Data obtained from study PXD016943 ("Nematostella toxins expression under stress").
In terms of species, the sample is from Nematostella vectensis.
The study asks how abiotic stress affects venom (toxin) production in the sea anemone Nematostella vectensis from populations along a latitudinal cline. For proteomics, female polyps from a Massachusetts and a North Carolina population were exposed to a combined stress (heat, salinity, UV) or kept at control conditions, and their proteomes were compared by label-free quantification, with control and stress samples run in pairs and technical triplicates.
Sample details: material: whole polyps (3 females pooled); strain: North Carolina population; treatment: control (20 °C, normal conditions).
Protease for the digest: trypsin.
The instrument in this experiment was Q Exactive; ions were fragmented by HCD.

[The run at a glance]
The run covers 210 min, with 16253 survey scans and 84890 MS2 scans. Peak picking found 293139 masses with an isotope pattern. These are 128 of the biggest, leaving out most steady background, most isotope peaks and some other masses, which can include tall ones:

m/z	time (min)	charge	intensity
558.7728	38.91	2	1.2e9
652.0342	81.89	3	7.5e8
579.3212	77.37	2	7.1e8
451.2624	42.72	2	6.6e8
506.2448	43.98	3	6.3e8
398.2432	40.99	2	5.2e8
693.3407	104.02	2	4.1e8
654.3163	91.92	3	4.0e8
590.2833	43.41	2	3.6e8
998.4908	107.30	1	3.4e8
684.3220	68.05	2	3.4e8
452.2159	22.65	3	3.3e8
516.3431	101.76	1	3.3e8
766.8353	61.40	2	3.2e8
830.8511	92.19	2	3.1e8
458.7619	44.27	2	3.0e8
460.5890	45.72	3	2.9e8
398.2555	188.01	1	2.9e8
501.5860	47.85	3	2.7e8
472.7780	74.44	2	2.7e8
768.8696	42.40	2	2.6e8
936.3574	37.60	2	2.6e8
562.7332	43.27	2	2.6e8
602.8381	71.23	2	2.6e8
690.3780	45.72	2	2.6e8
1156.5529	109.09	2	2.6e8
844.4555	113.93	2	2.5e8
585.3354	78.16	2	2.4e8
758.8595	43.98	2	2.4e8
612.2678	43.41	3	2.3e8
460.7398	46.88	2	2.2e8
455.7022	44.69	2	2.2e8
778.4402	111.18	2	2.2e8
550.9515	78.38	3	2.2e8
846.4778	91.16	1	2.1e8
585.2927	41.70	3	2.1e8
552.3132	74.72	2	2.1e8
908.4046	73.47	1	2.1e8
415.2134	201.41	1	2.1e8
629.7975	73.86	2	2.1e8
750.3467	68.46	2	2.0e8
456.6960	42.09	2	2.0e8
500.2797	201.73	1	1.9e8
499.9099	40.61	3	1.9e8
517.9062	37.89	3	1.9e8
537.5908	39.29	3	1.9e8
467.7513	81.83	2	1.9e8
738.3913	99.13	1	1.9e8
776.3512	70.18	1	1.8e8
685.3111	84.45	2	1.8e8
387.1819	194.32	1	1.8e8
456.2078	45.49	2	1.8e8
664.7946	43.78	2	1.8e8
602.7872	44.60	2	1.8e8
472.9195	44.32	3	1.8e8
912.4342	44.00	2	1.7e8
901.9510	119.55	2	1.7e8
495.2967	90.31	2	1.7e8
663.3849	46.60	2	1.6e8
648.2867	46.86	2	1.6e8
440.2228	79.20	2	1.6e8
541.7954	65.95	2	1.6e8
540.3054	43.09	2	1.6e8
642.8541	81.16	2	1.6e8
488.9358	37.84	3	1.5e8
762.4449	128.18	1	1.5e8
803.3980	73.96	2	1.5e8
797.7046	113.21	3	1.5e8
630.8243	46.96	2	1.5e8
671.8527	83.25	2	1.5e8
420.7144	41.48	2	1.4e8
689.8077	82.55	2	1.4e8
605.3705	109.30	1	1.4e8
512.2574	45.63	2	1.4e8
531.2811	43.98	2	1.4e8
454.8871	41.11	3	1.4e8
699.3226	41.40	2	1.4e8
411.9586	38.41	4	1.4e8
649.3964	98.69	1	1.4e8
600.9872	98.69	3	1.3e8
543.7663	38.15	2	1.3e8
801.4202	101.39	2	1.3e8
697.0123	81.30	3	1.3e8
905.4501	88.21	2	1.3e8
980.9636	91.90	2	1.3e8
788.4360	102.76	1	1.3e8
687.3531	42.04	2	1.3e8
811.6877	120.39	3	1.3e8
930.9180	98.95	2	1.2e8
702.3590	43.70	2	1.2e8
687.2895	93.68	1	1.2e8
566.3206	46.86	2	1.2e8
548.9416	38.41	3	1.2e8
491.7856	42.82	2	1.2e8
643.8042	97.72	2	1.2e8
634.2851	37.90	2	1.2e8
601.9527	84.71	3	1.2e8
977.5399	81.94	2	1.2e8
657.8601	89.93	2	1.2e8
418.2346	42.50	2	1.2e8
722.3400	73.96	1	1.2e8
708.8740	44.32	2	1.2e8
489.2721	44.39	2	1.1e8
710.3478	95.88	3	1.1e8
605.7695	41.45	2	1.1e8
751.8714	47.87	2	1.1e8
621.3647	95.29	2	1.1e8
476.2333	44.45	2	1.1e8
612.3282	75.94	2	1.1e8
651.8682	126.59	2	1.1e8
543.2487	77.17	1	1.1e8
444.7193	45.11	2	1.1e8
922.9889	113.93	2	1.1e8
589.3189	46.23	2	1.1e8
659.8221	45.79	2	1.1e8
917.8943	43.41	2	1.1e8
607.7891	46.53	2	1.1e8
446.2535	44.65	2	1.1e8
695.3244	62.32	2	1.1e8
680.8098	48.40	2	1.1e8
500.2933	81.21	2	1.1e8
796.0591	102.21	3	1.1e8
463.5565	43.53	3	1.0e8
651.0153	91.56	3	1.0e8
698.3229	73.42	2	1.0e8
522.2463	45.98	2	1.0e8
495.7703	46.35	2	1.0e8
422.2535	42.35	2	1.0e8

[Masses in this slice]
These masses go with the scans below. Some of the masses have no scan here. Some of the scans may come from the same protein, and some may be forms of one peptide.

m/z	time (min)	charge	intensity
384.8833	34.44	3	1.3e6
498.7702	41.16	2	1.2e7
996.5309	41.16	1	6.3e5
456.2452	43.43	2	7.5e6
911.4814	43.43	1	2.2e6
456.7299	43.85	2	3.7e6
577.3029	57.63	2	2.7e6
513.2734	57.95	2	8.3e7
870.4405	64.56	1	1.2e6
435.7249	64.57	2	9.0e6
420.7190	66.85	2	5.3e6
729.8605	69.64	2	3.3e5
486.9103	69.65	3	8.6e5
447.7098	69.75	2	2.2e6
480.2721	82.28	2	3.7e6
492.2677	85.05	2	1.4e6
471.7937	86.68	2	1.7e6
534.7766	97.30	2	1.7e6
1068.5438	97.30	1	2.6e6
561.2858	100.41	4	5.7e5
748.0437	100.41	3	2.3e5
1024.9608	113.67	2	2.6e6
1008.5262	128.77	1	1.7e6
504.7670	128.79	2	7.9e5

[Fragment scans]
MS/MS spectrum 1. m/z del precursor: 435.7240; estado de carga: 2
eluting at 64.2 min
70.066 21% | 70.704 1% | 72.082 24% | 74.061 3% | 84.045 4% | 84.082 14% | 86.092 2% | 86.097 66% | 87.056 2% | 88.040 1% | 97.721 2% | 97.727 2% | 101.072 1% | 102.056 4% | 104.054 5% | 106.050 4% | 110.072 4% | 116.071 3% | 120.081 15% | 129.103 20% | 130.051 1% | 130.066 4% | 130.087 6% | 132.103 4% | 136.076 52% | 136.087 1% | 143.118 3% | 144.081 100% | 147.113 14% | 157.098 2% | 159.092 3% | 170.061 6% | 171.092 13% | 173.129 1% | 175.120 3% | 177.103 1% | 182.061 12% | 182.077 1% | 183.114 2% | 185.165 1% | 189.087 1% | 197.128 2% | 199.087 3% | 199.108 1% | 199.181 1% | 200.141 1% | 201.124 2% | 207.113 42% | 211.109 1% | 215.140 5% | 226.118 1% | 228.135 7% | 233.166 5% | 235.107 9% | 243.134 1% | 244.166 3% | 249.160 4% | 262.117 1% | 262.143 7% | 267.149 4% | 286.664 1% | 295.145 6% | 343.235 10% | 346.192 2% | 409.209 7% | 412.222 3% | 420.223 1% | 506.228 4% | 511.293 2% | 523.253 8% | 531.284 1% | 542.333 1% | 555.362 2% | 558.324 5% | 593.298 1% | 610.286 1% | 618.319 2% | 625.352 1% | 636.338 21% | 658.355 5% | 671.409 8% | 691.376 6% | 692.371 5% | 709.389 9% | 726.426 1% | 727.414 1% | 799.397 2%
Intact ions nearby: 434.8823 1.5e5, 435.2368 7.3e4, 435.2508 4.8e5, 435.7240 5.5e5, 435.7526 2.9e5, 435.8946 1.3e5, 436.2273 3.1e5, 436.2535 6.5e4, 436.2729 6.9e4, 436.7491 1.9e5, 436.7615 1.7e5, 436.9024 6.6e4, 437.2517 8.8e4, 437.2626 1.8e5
Sequence: AYLNFDK
Match probability: 95%
Also possible: none
From: Vitellogenin (NEMVEDRAFT_v1g205229, A7S177)
Fragment matches:
m/z 147.113: y1
m/z 262.143: y2
m/z 409.209: y3
m/z 523.253: y4
m/z 636.338: y5
m/z 799.397: y6
m/z 235.107: b2
m/z 129.103: y1-18
m/z 130.087: y1-17
m/z 506.228: y4-17
m/z 207.113: a2
m/z 84.082: immonium K-17
m/z 86.097: immonium L/I
m/z 87.056: immonium N
m/z 88.040: immonium D
m/z 120.081: immonium F
m/z 136.076: immonium Y

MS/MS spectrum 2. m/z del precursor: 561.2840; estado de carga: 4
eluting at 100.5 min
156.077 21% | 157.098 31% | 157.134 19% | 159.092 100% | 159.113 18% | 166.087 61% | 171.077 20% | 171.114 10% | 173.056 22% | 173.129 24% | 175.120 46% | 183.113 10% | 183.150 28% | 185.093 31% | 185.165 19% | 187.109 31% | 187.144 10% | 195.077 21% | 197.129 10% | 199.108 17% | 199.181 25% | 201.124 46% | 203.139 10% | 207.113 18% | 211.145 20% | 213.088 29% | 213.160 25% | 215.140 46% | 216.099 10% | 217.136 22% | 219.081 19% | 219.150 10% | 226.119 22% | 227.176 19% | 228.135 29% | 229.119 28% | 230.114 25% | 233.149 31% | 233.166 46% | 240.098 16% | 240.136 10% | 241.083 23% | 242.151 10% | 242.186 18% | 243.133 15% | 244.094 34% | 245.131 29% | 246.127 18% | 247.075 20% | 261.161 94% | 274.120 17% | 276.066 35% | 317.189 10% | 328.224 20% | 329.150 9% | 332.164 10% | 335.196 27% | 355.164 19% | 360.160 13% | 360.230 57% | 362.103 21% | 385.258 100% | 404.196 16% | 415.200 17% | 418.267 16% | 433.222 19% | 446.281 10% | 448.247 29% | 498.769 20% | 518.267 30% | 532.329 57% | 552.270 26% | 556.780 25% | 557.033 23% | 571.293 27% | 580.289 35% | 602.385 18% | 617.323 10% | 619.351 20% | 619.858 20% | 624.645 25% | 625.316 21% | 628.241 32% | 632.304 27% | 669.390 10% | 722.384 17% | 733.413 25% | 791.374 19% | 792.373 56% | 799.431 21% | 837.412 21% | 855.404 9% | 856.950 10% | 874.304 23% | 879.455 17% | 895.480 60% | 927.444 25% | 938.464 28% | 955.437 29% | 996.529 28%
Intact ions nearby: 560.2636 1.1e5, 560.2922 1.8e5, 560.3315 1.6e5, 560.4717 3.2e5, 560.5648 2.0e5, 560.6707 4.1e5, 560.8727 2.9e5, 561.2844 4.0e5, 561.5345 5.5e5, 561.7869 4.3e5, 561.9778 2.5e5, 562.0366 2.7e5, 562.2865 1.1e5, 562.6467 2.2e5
Sequence: QELC[Carbamidomethyl]DMDLLKTPEHFPIR
Match probability: 99%
Also possible: none
From: Vitellogenin (NEMVEDRAFT_v1g205229, A7S177)
Fragment matches:
m/z 175.120: y1
m/z 385.258: y3
m/z 532.329: y4
m/z 669.390: y5
m/z 335.196: y5(2+)
m/z 895.480: y7
m/z 448.247: y7(2+)
m/z 996.529: y8
m/z 498.769: y8(2+)
m/z 619.351: y10(2+)
m/z 733.413: y12(2+)
m/z 571.293: y14(3+)
m/z 624.645: y15(3+)
m/z 240.098: b2-18
m/z 241.083: b2-17
m/z 628.241: b5-18
m/z 874.304: b7-18
m/z 230.114: a2
m/z 556.780: parent-18(4+)
m/z 557.033: parent-17(4+)
m/z 360.160: internal MDL
m/z 362.103: internal DMD
m/z 619.858: y10(2+)+i

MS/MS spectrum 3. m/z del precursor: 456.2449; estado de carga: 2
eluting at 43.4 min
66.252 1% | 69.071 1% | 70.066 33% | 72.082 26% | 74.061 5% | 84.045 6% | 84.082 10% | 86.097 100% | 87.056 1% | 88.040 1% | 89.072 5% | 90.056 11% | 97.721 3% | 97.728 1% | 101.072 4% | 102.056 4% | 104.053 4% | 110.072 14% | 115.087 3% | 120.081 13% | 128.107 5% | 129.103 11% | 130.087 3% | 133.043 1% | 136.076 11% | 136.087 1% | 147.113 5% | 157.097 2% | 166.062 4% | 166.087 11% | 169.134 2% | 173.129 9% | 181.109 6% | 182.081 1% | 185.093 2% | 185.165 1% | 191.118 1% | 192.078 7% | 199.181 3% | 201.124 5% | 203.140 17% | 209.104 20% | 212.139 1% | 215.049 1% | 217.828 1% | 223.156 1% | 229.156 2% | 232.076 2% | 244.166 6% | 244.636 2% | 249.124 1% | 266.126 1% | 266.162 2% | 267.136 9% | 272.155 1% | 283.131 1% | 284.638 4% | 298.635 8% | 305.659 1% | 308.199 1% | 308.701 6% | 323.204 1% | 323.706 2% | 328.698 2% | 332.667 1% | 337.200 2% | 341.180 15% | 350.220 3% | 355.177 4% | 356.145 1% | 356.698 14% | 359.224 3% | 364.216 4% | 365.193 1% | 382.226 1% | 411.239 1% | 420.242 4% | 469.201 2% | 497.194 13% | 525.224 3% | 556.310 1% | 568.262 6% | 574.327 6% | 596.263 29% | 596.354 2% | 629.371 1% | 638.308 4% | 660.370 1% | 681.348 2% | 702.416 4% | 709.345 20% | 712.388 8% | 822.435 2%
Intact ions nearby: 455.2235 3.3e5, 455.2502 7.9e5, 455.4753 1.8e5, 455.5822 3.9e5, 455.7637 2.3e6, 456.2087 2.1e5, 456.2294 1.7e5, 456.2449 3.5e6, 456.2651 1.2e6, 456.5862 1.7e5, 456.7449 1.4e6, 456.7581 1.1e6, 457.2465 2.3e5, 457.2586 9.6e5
Sequence: AC[Carbamidomethyl]QHVILA
Match probability: 90%
Also possible: none
From: Vitellogenin (NEMVEDRAFT_v1g205229, A7S177)
Fragment matches:
m/z 90.056: y1
m/z 203.140: y2
m/z 232.076: b2
m/z 497.194: b4
m/z 596.263: b5
m/z 298.635: b5(2+)
m/z 709.345: b6
m/z 355.177: b6(2+)
m/z 822.435: b7
m/z 469.201: a4
m/z 681.348: a6
m/z 266.126: internal QH
m/z 350.220: internal HVI
m/z 365.193: internal QHV
m/z 525.224: internal C[Carbamidomethyl]QHV
m/z 72.082: immonium V
m/z 84.045: immonium Q-17
m/z 86.097: immonium L/I
m/z 101.072: immonium Q
m/z 110.072: immonium H
m/z 133.043: immonium C(cam)

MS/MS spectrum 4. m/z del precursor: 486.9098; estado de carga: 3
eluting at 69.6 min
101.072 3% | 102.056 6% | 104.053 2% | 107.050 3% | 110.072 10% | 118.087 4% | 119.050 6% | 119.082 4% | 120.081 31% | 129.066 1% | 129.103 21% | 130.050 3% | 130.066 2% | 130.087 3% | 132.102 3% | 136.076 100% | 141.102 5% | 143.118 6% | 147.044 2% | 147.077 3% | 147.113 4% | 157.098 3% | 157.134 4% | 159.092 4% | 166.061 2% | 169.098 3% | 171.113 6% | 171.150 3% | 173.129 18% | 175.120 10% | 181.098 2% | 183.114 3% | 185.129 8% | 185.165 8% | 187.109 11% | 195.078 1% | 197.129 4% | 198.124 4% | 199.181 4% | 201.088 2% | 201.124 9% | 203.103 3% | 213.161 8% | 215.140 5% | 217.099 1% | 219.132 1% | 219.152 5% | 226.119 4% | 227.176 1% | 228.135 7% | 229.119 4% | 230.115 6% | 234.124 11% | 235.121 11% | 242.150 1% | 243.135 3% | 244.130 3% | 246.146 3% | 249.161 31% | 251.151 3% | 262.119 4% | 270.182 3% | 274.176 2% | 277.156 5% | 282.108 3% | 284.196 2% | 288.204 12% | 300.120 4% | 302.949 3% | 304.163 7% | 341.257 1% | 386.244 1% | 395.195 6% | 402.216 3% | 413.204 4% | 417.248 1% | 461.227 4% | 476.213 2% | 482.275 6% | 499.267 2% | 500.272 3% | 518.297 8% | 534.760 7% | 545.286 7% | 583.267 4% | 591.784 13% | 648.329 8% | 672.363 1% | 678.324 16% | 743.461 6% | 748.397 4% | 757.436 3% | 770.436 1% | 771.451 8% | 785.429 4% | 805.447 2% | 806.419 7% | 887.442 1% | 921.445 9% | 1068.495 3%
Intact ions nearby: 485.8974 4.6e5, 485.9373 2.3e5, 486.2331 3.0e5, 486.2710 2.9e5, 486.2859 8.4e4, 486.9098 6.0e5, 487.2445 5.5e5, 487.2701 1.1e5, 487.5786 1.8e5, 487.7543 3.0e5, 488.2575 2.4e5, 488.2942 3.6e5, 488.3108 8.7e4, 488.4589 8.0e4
Sequence: YLNFDKC[Carbamidomethyl]TELR
Match probability: 99%
Also possible: none
From: Vitellogenin (NEMVEDRAFT_v1g205229, A7S177)
Fragment matches:
m/z 175.120: y1
m/z 288.204: y2
m/z 417.248: y3
m/z 518.297: y4
m/z 678.324: y5
m/z 806.419: y6
m/z 921.445: y7
m/z 461.227: y7(2+)
m/z 534.760: y8(2+)
m/z 591.784: y9(2+)
m/z 648.329: y10(2+)
m/z 277.156: b2
m/z 395.195: y6-17(2+)
m/z 583.267: y9-17(2+)
m/z 249.161: a2
m/z 215.140: internal EL-28
m/z 228.135: internal LN
m/z 234.124: internal NF-28
m/z 243.135: internal EL
m/z 244.130: internal DK
m/z 262.119: internal NF
m/z 102.056: immonium E
m/z 120.081: immonium F
m/z 136.076: immonium Y

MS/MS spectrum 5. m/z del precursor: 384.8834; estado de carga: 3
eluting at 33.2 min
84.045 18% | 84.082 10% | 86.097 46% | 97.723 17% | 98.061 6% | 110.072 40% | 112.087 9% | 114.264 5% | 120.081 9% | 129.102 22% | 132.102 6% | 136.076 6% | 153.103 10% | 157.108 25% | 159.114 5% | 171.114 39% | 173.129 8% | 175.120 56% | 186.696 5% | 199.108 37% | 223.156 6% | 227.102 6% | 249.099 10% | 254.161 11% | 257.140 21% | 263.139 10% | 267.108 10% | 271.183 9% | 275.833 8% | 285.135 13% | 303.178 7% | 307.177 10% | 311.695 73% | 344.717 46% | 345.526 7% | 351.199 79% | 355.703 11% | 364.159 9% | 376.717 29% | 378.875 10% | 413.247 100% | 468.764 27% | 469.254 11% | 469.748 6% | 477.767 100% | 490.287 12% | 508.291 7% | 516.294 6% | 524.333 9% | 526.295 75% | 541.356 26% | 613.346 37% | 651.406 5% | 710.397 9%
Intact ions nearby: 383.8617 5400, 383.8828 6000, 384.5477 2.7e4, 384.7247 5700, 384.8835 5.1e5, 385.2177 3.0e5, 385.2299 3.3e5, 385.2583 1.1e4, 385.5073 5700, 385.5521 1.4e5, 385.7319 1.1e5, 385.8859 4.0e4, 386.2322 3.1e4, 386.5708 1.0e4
Sequence: TPEHFPIRR
Match probability: 99%
Also possible: none
From: Vitellogenin (NEMVEDRAFT_v1g205229, A7S177)
Fragment matches:
m/z 175.120: y1
m/z 541.356: y4
m/z 271.183: y4(2+)
m/z 344.717: y5(2+)
m/z 413.247: y6(2+)
m/z 275.833: y6(3+)
m/z 477.767: y7(2+)
m/z 526.295: y8(2+)
m/z 351.199: y8(3+)
m/z 199.108: b2
m/z 157.108: y1-18
m/z 524.333: y4-17
m/z 468.764: y7-18(2+)
m/z 469.254: y7-17(2+)
m/z 171.114: a2
m/z 378.875: parent-18(3+)
m/z 227.102: internal PE
m/z 249.099: internal EH-18
m/z 257.140: internal HF-28
m/z 267.108: internal EH
m/z 285.135: internal HF
m/z 84.045: immonium E-18
m/z 86.097: immonium L/I
m/z 110.072: immonium H
m/z 112.087: immonium R-17
m/z 120.081: immonium F

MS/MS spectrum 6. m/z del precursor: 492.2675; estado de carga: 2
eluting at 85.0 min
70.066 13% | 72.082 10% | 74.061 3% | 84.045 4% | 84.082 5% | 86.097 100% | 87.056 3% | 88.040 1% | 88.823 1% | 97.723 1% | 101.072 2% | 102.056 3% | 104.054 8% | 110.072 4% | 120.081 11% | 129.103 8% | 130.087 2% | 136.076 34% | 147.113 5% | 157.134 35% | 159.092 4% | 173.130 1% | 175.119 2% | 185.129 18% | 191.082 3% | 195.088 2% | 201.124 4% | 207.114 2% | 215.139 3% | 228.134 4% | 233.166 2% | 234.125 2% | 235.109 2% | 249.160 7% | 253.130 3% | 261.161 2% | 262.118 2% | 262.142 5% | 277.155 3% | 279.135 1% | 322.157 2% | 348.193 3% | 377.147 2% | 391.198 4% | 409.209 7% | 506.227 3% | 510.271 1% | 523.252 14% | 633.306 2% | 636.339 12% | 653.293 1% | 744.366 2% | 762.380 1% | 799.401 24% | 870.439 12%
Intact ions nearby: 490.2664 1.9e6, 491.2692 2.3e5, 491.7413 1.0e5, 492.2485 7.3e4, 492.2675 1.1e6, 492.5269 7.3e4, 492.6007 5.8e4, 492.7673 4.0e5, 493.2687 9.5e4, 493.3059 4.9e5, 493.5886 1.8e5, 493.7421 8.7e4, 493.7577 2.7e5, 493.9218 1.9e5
Compared with scan 1, this peptide measures about 113.09 Da heavier. Shared peaks include scan 1's y1, y2, y3, y4, y5 and y6. Shifted by that mass: that scan's b2 to 348.193 (b3 here).
Sequence: LAYLNFDK
Match probability: 99%
Also possible: none
From: Vitellogenin (NEMVEDRAFT_v1g205229, A7S177)
Fragment matches:
m/z 147.113: y1
m/z 262.142: y2
m/z 409.209: y3
m/z 523.252: y4
m/z 636.339: y5
m/z 799.401: y6
m/z 870.439: y7
m/z 185.129: b2
m/z 348.193: b3
m/z 129.103: y1-18
m/z 130.087: y1-17
m/z 391.198: y3-18
m/z 506.227: y4-17
m/z 157.134: a2
m/z 207.114: internal AY-28
m/z 228.134: internal LN
m/z 234.125: internal NF-28
m/z 235.109: internal AY
m/z 249.160: internal YL-28
m/z 262.118: internal NF
m/z 277.155: internal YL
m/z 377.147: internal NFD
m/z 84.082: immonium K-17
m/z 86.097: immonium L/I
m/z 87.056: immonium N
m/z 88.040: immonium D
m/z 120.081: immonium F
m/z 136.076: immonium Y

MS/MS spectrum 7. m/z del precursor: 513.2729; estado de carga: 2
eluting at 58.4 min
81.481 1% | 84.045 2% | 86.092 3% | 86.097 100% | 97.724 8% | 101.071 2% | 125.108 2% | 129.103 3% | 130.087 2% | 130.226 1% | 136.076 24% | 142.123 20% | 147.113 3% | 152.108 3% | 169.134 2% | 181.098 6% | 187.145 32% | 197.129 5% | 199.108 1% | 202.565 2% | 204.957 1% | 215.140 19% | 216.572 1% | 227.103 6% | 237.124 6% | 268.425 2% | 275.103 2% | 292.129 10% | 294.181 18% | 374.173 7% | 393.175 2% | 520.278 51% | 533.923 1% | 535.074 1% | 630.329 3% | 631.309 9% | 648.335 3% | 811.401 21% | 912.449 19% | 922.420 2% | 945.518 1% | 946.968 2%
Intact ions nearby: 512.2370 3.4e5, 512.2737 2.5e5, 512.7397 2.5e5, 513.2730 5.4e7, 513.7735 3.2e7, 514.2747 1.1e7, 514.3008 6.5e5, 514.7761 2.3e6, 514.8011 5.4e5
Sequence: ITYQPEFK
Match probability: 99%
Also possible: none
From: Vitellogenin (NEMVEDRAFT_v1g205229, A7S177)
Fragment matches:
m/z 147.113: y1
m/z 294.181: y2
m/z 520.278: y4
m/z 648.335: y5
m/z 811.401: y6
m/z 912.449: y7
m/z 215.140: b2
m/z 129.103: y1-18
m/z 130.087: y1-17
m/z 630.329: y5-18
m/z 631.309: y5-17
m/z 197.129: b2-18
m/z 187.145: a2
m/z 199.108: internal PE-28
m/z 227.103: internal PE
m/z 292.129: internal YQ
m/z 374.173: internal PEF
m/z 393.175: internal TYQ
m/z 84.045: immonium E-18
m/z 86.097: immonium L/I
m/z 101.071: immonium Q
m/z 136.076: immonium Y

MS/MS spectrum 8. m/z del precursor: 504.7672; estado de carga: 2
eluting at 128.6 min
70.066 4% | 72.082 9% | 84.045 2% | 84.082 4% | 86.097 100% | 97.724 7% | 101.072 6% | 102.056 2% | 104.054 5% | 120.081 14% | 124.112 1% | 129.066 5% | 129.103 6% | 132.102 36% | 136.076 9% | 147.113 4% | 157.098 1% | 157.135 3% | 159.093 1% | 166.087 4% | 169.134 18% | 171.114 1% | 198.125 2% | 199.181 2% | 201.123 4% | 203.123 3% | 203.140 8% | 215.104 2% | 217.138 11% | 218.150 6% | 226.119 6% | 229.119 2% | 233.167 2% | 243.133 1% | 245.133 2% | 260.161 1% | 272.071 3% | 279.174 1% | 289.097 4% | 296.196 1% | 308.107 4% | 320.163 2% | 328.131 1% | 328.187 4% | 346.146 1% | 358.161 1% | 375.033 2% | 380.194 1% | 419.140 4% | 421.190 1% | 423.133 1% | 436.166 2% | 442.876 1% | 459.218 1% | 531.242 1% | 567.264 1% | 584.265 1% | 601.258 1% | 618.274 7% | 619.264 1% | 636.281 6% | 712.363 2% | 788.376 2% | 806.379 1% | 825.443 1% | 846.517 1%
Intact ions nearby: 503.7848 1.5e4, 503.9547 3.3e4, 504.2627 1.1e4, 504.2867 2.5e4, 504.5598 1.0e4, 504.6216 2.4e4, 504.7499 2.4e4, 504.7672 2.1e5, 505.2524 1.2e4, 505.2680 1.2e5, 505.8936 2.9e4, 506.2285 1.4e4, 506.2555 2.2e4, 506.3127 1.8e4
Sequence: QC[Carbamidomethyl]FLSLGAL
Match probability: 99%
Also possible: none
From: Vitellogenin (NEMVEDRAFT_v1g205229, A7S177)
Fragment matches:
m/z 132.102: y1
m/z 203.140: y2
m/z 260.161: y3
m/z 289.097: b2
m/z 436.166: b3
m/z 636.281: b5
m/z 806.379: b7
m/z 272.071: b2-17
m/z 419.140: b3-17
m/z 531.242: b4-18
m/z 618.274: b5-18
m/z 619.264: b5-17
m/z 788.376: b7-18
m/z 101.072: a1
m/z 129.066: internal GA
m/z 171.114: internal LG
m/z 201.123: internal LS
m/z 308.107: internal C[Carbamidomethyl]F
m/z 421.190: internal C[Carbamidomethyl]FL
m/z 84.045: immonium Q-17
m/z 86.097: immonium L/I
m/z 120.081: immonium F

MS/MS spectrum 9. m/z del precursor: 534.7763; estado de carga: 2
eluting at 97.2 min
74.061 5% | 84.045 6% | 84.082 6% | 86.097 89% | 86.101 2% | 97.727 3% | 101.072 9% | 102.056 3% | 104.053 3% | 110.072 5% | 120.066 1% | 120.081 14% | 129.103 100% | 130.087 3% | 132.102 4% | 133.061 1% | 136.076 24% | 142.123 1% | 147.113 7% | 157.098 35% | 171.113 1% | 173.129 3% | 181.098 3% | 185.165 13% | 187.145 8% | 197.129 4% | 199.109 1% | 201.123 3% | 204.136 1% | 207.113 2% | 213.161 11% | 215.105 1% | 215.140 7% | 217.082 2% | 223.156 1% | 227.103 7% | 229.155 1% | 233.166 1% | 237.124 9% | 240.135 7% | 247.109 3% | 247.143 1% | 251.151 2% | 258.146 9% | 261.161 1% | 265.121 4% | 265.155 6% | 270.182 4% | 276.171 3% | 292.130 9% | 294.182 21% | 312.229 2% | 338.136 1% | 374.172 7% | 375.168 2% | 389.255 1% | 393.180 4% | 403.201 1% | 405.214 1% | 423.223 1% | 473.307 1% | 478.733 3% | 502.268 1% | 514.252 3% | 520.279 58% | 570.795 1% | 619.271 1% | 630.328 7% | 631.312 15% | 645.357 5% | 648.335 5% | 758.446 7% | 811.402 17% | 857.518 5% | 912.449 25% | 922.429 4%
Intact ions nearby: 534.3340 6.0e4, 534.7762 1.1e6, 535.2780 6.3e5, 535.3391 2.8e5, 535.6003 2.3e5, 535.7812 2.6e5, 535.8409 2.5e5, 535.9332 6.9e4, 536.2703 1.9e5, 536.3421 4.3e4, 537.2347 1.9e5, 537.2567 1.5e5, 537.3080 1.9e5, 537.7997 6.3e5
Relative to scan 7, this peptide measures about 43.01 Da heavier. The peaks in common include scan 7's y1, y2, y4, y5, y6 and y7. Shifted by that mass: that scan's b2 to 258.146.
Sequence: [Carbamyl]-ITYQPEFK
Match probability: 90%
Also possible: none
From: Vitellogenin (NEMVEDRAFT_v1g205229, A7S177)
Fragment matches:
m/z 147.113: y1
m/z 294.182: y2
m/z 423.223: y3
m/z 520.279: y4
m/z 648.335: y5
m/z 811.402: y6
m/z 912.449: y7
m/z 157.098: b1
m/z 258.146: b2
m/z 922.429: b7
m/z 130.087: y1-17
m/z 276.171: y2-18
m/z 405.214: y3-18
m/z 502.268: y4-18
m/z 630.328: y5-18
m/z 631.312: y5-17
m/z 240.135: b2-18
m/z 403.201: b3-18
m/z 129.103: a1
m/z 199.109: internal PE-28
m/z 227.103: internal PE
m/z 237.124: internal TY-28
m/z 247.109: internal TY-18
m/z 265.121: internal TY
m/z 292.130: internal YQ
m/z 374.172: internal PEF
m/z 375.168: internal TYQ-18
m/z 393.180: internal TYQ
m/z 74.061: immonium T
m/z 84.045: immonium E-18
m/z 84.082: immonium K-17
m/z 86.097: immonium L/I
m/z 101.072: immonium Q
m/z 102.056: immonium E
m/z 120.081: immonium F
m/z 136.076: immonium Y

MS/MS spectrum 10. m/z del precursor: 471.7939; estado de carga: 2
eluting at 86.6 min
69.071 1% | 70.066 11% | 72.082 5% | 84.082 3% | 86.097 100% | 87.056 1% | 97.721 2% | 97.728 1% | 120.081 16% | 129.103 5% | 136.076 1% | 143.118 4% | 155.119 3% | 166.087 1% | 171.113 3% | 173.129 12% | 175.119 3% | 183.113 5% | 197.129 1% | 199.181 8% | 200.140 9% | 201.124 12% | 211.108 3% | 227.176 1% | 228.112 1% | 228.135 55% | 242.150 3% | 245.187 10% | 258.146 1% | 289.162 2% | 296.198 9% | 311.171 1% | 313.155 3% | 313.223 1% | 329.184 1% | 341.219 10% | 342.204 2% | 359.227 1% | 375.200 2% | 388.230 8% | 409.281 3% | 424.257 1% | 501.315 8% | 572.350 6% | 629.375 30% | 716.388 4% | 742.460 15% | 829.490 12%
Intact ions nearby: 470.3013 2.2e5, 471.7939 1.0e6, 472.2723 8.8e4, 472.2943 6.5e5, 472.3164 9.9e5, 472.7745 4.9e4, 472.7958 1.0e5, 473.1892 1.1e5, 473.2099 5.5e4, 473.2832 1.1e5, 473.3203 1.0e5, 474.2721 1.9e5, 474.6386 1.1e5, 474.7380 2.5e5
Sequence: LSLGALVNR
Match probability: 99%
Also possible: none
From: Vitellogenin (NEMVEDRAFT_v1g205229, A7S177)
Fragment matches:
m/z 175.119: y1
m/z 289.162: y2
m/z 388.230: y3
m/z 501.315: y4
m/z 572.350: y5
m/z 629.375: y6
m/z 742.460: y7
m/z 829.490: y8
m/z 201.124: b2
m/z 183.113: b2-18
m/z 296.198: b3-18
m/z 424.257: b5-18
m/z 173.129: a2
m/z 143.118: internal LG-28
m/z 171.113: internal LG
m/z 242.150: internal LGA
m/z 258.146: internal SLG
m/z 329.184: internal SLGA
m/z 341.219: internal GALV
m/z 72.082: immonium V
m/z 86.097: immonium L/I
m/z 87.056: immonium N

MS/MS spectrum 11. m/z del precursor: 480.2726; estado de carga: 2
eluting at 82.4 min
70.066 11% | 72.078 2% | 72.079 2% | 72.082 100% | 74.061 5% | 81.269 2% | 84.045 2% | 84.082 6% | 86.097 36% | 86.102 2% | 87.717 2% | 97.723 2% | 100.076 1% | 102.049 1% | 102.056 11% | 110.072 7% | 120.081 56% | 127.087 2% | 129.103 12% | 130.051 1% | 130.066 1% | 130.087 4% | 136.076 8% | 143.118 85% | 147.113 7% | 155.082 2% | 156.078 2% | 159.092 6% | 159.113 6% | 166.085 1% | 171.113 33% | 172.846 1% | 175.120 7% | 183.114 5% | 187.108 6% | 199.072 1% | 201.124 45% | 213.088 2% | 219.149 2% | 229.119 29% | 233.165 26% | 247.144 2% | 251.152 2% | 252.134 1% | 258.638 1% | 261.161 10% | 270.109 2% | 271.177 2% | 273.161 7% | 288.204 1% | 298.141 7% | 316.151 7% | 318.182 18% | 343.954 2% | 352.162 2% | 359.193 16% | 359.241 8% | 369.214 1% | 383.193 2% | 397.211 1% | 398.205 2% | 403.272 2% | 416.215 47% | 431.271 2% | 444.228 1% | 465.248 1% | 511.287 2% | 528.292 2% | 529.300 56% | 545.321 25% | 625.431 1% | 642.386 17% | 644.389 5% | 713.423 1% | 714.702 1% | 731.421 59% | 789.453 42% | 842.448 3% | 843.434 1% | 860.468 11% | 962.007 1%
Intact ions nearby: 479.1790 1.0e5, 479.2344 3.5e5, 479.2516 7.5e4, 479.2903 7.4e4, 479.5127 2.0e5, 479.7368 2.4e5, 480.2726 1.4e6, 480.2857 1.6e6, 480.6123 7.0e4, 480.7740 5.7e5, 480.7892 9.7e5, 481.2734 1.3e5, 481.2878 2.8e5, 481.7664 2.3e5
Sequence: VESVWALR
Match probability: 99%
Also possible: none
From: Vitellogenin (NEMVEDRAFT_v1g205229, A7S177)
Fragment matches:
m/z 175.120: y1
m/z 288.204: y2
m/z 359.241: y3
m/z 545.321: y4
m/z 273.161: y4(2+)
m/z 644.389: y5
m/z 731.421: y6
m/z 860.468: y7
m/z 229.119: b2
m/z 316.151: b3
m/z 271.177: y2-17
m/z 528.292: y4-17
m/z 842.448: y7-18
m/z 843.434: y7-17
m/z 298.141: b3-18
m/z 397.211: b4-18
m/z 201.124: a2
m/z 444.228: internal SVWA
m/z 72.082: immonium V
m/z 84.045: immonium E-18
m/z 86.097: immonium L/I
m/z 102.056: immonium E
m/z 159.092: immonium W
Likely interfering peptide: AVFIIGPDK (2+), giving y1 147.113, b2 171.113, b3 318.182, y3 359.193, y4 416.215, y5 529.300, y6 642.386, y7 789.453

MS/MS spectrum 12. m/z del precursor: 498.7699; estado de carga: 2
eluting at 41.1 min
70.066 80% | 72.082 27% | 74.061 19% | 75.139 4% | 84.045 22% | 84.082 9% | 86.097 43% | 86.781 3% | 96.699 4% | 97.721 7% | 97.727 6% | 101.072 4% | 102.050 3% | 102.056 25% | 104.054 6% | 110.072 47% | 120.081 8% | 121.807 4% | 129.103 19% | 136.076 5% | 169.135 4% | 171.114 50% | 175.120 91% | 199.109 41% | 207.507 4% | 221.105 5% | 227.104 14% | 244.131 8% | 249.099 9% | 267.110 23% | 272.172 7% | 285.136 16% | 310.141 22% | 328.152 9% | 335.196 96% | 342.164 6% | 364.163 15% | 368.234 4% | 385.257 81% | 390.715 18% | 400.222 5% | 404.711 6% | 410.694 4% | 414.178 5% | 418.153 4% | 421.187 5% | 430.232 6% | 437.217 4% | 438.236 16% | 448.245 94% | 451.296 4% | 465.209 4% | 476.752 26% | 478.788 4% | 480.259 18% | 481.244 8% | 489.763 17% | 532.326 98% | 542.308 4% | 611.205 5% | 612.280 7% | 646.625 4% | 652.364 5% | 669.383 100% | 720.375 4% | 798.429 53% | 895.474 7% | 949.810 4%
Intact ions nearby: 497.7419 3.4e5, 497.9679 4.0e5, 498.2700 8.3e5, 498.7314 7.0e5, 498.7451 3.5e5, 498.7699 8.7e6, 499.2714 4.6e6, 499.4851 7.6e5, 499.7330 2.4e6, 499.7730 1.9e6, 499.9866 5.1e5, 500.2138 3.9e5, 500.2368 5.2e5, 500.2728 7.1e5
Against scan 5, the neutral mass is about 156.10 Da lighter. The peaks in common include that scan's b2 and y1. Shifted by that mass, divided by the ion's charge: scan 5's y4 to 385.257 (y3 here), y6(2+) to 335.196 (y5(2+) here), y8(2+) to 448.245 (y7(2+) here).
Sequence: TPEHFPIR
Match probability: 99%
Also possible: none
From: Vitellogenin (NEMVEDRAFT_v1g205229, A7S177)
Fragment matches:
m/z 175.120: y1
m/z 385.257: y3
m/z 532.326: y4
m/z 669.383: y5
m/z 335.196: y5(2+)
m/z 798.429: y6
m/z 895.474: y7
m/z 448.245: y7(2+)
m/z 199.109: b2
m/z 328.152: b3
m/z 465.209: b4
m/z 612.280: b5
m/z 368.234: y3-17
m/z 652.364: y5-17
m/z 390.715: y6-18(2+)
m/z 310.141: b3-18
m/z 74.061: a1
m/z 171.114: a2
m/z 437.217: a4
m/z 489.763: parent-18(2+)
m/z 227.104: internal PE
m/z 249.099: internal EH-18
m/z 267.110: internal EH
m/z 285.136: internal HF
m/z 364.163: internal PEH
m/z 414.178: internal EHF
m/z 70.066: immonium P
m/z 84.045: immonium E-18
m/z 86.097: immonium L/I
m/z 102.056: immonium E
m/z 110.072: immonium H
m/z 120.081: immonium F

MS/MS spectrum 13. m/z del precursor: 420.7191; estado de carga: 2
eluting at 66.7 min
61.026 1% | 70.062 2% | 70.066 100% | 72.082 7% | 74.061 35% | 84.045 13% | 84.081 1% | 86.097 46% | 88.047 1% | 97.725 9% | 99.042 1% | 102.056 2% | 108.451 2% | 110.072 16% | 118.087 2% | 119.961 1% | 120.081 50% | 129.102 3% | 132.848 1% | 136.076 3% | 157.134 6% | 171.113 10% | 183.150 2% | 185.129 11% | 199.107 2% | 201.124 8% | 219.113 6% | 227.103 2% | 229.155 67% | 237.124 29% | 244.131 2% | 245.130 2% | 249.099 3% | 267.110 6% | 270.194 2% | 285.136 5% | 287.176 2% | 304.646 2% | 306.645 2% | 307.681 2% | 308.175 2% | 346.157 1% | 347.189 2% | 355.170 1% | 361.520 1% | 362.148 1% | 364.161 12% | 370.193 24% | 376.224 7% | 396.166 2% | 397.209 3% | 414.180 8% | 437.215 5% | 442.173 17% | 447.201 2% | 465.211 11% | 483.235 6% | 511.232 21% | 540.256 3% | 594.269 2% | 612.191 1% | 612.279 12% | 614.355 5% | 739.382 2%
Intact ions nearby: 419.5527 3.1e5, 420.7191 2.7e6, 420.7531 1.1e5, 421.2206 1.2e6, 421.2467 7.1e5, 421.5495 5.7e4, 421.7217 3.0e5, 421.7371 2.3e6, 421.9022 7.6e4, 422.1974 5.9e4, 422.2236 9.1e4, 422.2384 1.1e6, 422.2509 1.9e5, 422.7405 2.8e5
Compared with scan 12, this peptide measures about 156.10 Da lighter. The peaks in common include scan 12's b2, b4 and b5. Shifted by that mass, divided by the ion's charge: that scan's y3 to 229.155 (y2 here), y4 to 376.224 (y3 here), y7 to 739.382 (y6 here), y7(2+) to 370.193 (y6(2+) here).
Sequence: TPEHFPI
Match probability: 85%
Also possible: none
From: Vitellogenin (NEMVEDRAFT_v1g205229, A7S177)
Fragment matches:
m/z 229.155: y2
m/z 376.224: y3
m/z 739.382: y6
m/z 370.193: y6(2+)
m/z 199.107: b2
m/z 465.211: b4
m/z 612.279: b5
m/z 306.645: b5(2+)
m/z 355.170: b6(2+)
m/z 447.201: b4-18
m/z 594.269: b5-18
m/z 74.061: a1
m/z 171.113: a2
m/z 437.215: a4
m/z 227.103: internal PE
m/z 245.130: internal FP
m/z 249.099: internal EH-18
m/z 267.110: internal EH
m/z 285.136: internal HF
m/z 364.161: internal PEH
m/z 396.166: internal EHF-18
m/z 414.180: internal EHF
m/z 511.232: internal PEHF
m/z 70.066: immonium P
m/z 84.045: immonium E-18
m/z 86.097: immonium L/I
m/z 102.056: immonium E
m/z 110.072: immonium H
m/z 120.081: immonium F

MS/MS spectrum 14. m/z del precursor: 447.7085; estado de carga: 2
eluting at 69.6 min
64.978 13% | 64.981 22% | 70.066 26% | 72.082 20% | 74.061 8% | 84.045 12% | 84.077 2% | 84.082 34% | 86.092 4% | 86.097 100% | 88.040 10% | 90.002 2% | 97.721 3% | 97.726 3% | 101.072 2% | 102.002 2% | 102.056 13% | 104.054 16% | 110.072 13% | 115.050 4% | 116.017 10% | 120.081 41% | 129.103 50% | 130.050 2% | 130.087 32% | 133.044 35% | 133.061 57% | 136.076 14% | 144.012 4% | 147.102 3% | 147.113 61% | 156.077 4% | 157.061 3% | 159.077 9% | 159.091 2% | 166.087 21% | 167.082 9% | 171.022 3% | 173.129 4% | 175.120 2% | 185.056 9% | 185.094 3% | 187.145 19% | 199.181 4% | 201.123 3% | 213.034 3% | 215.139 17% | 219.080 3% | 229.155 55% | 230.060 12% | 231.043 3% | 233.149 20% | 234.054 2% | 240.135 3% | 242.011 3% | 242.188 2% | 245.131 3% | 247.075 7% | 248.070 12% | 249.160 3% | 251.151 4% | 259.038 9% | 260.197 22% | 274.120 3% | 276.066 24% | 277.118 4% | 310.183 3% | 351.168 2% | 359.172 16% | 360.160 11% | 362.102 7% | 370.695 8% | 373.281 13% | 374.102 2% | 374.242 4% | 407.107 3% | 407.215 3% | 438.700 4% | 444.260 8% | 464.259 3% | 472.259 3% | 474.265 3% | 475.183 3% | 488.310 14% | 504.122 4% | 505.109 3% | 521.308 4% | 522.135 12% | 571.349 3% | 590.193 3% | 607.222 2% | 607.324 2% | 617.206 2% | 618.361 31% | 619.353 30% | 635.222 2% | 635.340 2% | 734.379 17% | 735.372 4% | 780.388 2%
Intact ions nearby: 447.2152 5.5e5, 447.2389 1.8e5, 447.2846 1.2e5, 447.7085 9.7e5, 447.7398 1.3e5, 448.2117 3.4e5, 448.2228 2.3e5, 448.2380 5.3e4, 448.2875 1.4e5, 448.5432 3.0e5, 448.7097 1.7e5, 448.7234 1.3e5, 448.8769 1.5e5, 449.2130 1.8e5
Sequence: C[Carbamidomethyl]DMDLLK
Match probability: 99%
Also possible: none
From: Vitellogenin (NEMVEDRAFT_v1g205229, A7S177)
Fragment matches:
m/z 147.113: y1
m/z 260.197: y2
m/z 373.281: y3
m/z 488.310: y4
m/z 619.353: y5
m/z 734.379: y6
m/z 276.066: b2
m/z 407.107: b3
m/z 522.135: b4
m/z 635.222: b5
m/z 129.103: y1-18
m/z 130.087: y1-17
m/z 242.188: y2-18
m/z 504.122: b4-18
m/z 617.206: b5-18
m/z 133.044: a1
m/z 248.070: a2
m/z 607.222: a5
m/z 438.700: parent-18(2+)
m/z 360.160: internal MDL
m/z 362.102: internal DMD
m/z 84.082: immonium K-17
m/z 86.097: immonium L/I
m/z 88.040: immonium D
m/z 104.054: immonium M

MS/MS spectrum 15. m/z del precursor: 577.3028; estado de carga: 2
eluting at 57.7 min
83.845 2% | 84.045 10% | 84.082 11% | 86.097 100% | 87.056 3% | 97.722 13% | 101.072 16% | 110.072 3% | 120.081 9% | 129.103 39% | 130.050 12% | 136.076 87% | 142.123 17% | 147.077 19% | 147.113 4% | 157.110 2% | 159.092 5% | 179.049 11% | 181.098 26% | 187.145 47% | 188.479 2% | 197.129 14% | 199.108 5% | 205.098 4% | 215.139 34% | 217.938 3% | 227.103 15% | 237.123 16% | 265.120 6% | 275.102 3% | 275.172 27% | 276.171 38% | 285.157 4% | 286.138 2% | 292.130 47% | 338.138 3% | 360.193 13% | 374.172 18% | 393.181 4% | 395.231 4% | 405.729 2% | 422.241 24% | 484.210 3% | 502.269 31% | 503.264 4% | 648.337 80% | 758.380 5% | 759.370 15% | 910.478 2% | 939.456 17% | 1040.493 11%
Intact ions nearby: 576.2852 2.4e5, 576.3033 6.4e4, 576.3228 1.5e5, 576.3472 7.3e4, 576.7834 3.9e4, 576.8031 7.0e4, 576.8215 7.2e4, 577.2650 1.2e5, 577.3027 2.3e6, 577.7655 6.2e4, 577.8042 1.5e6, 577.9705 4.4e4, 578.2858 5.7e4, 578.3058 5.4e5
Relative to scan 7, this peptide measures about 128.06 Da heavier. Recurring here: scan 7's b2. Shifted by that mass: scan 7's y1 to 275.172 (y2 here), y2 to 422.241 (y3 here), y4 to 648.337 (y5 here), y6 to 939.456 (y7 here).
Sequence: ITYQPEFKQ
Match probability: 99%
Also possible: none
From: Vitellogenin (NEMVEDRAFT_v1g205229, A7S177)
Fragment matches:
m/z 147.077: y1
m/z 275.172: y2
m/z 422.241: y3
m/z 648.337: y5
m/z 939.456: y7
m/z 215.139: b2
m/z 130.050: y1-17
m/z 758.380: y6-18
m/z 759.370: y6-17
m/z 197.129: b2-18
m/z 360.193: b3-18
m/z 187.145: a2
m/z 199.108: internal PE-28
m/z 227.103: internal PE
m/z 237.123: internal TY-28
m/z 265.120: internal TY
m/z 276.171: internal FK
m/z 292.130: internal YQ
m/z 374.172: internal PEF
m/z 393.181: internal TYQ
m/z 502.269: internal PEFK
m/z 84.045: immonium E-18
m/z 84.082: immonium K-17
m/z 86.097: immonium L/I
m/z 101.072: immonium Q
m/z 120.081: immonium F
m/z 136.076: immonium Y

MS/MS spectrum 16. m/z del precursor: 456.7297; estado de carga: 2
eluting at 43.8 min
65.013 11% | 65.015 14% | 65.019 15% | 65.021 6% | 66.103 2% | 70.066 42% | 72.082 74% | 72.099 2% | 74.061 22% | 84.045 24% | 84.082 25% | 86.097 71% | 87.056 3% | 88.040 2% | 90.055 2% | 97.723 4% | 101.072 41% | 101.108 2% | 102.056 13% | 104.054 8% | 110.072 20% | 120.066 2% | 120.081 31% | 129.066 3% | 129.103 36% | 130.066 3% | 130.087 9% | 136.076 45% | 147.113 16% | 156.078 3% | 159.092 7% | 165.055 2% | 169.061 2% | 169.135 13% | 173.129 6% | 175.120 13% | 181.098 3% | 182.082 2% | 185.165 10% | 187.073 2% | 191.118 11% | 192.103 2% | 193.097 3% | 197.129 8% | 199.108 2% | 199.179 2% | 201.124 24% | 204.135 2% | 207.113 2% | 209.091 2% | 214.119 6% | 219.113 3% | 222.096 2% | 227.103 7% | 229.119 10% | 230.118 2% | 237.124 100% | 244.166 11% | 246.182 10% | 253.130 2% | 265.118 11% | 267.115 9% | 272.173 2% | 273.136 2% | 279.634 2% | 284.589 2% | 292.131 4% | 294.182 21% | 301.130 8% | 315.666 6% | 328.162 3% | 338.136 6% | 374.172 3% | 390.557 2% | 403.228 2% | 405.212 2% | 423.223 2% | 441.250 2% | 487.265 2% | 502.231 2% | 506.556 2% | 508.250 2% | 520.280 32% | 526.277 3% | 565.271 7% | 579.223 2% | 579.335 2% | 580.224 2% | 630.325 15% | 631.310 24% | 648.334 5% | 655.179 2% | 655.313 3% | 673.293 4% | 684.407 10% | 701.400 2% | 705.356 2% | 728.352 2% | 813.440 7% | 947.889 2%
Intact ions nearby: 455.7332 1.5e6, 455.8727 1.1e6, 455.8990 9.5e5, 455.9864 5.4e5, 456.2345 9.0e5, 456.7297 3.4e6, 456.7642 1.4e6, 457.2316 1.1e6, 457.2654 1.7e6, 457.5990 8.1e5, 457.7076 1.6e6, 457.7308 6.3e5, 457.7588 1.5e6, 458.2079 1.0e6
Relative to scan 7, the neutral mass is about 113.09 Da lighter. Recurring here: scan 7's y1, y2, y4 and y5.
Sequence: TYQPEFK
Match probability: 98%
Also possible: none
From: Vitellogenin (NEMVEDRAFT_v1g205229, A7S177)
Fragment matches:
m/z 147.113: y1
m/z 294.182: y2
m/z 423.223: y3
m/z 520.280: y4
m/z 648.334: y5
m/z 265.118: b2
m/z 129.103: y1-18
m/z 130.087: y1-17
m/z 405.212: y3-18
m/z 630.325: y5-18
m/z 631.310: y5-17
m/z 315.666: y5-18(2+)
m/z 74.061: a1
m/z 237.124: a2
m/z 374.172: internal PEF
m/z 502.231: internal QPEF
m/z 70.066: immonium P
m/z 84.045: immonium E-18
m/z 84.082: immonium K-17
m/z 101.072: immonium Q
m/z 101.108: immonium K
m/z 102.056: immonium E
m/z 120.081: immonium F
m/z 136.076: immonium Y

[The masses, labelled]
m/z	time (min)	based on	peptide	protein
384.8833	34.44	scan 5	TPEHFPIRR	Vitellogenin (A7S177)
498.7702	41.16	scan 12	TPEHFPIR	Vitellogenin (A7S177)
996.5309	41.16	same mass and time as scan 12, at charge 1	TPEHFPIR	Vitellogenin (A7S177)
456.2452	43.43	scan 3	AC[Carbamidomethyl]QHVILA	Vitellogenin (A7S177)
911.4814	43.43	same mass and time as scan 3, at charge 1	AC[Carbamidomethyl]QHVILA	Vitellogenin (A7S177)
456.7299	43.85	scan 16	TYQPEFK	Vitellogenin (A7S177)
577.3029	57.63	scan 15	ITYQPEFKQ	Vitellogenin (A7S177)
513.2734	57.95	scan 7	ITYQPEFK	Vitellogenin (A7S177)
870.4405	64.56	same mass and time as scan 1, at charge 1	AYLNFDK	Vitellogenin (A7S177)
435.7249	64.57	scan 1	AYLNFDK	Vitellogenin (A7S177)
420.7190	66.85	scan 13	TPEHFPI	Vitellogenin (A7S177)
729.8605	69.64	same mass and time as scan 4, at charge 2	YLNFDKC[Carbamidomethyl]TELR	Vitellogenin (A7S177)
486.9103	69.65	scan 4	YLNFDKC[Carbamidomethyl]TELR	Vitellogenin (A7S177)
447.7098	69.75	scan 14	C[Carbamidomethyl]DMDLLK	Vitellogenin (A7S177)
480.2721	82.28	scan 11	VESVWALR	Vitellogenin (A7S177)
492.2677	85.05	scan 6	LAYLNFDK	Vitellogenin (A7S177)
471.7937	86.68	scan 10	LSLGALVNR	Vitellogenin (A7S177)
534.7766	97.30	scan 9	[Carbamyl]-ITYQPEFK	Vitellogenin (A7S177)
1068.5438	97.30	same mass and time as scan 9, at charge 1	[Carbamyl]-ITYQPEFK	Vitellogenin (A7S177)
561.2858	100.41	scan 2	QELC[Carbamidomethyl]DMDLLKTPEHFPIR	Vitellogenin (A7S177)
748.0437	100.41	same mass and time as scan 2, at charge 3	QELC[Carbamidomethyl]DMDLLKTPEHFPIR	Vitellogenin (A7S177)
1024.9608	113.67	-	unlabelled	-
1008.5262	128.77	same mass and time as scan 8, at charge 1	QC[Carbamidomethyl]FLSLGAL	Vitellogenin (A7S177)
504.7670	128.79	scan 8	QC[Carbamidomethyl]FLSLGAL	Vitellogenin (A7S177)

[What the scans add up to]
- Scans 1, 2, 3, 4, 5, 6, 7, 8, 9, 10, 11, 12, 13, 14, 15 and 16: 15 peptides of Vitellogenin (NEMVEDRAFT_v1g205229, A7S177). These scans cover residues 496-535 and 577-603 of its 1488 residues.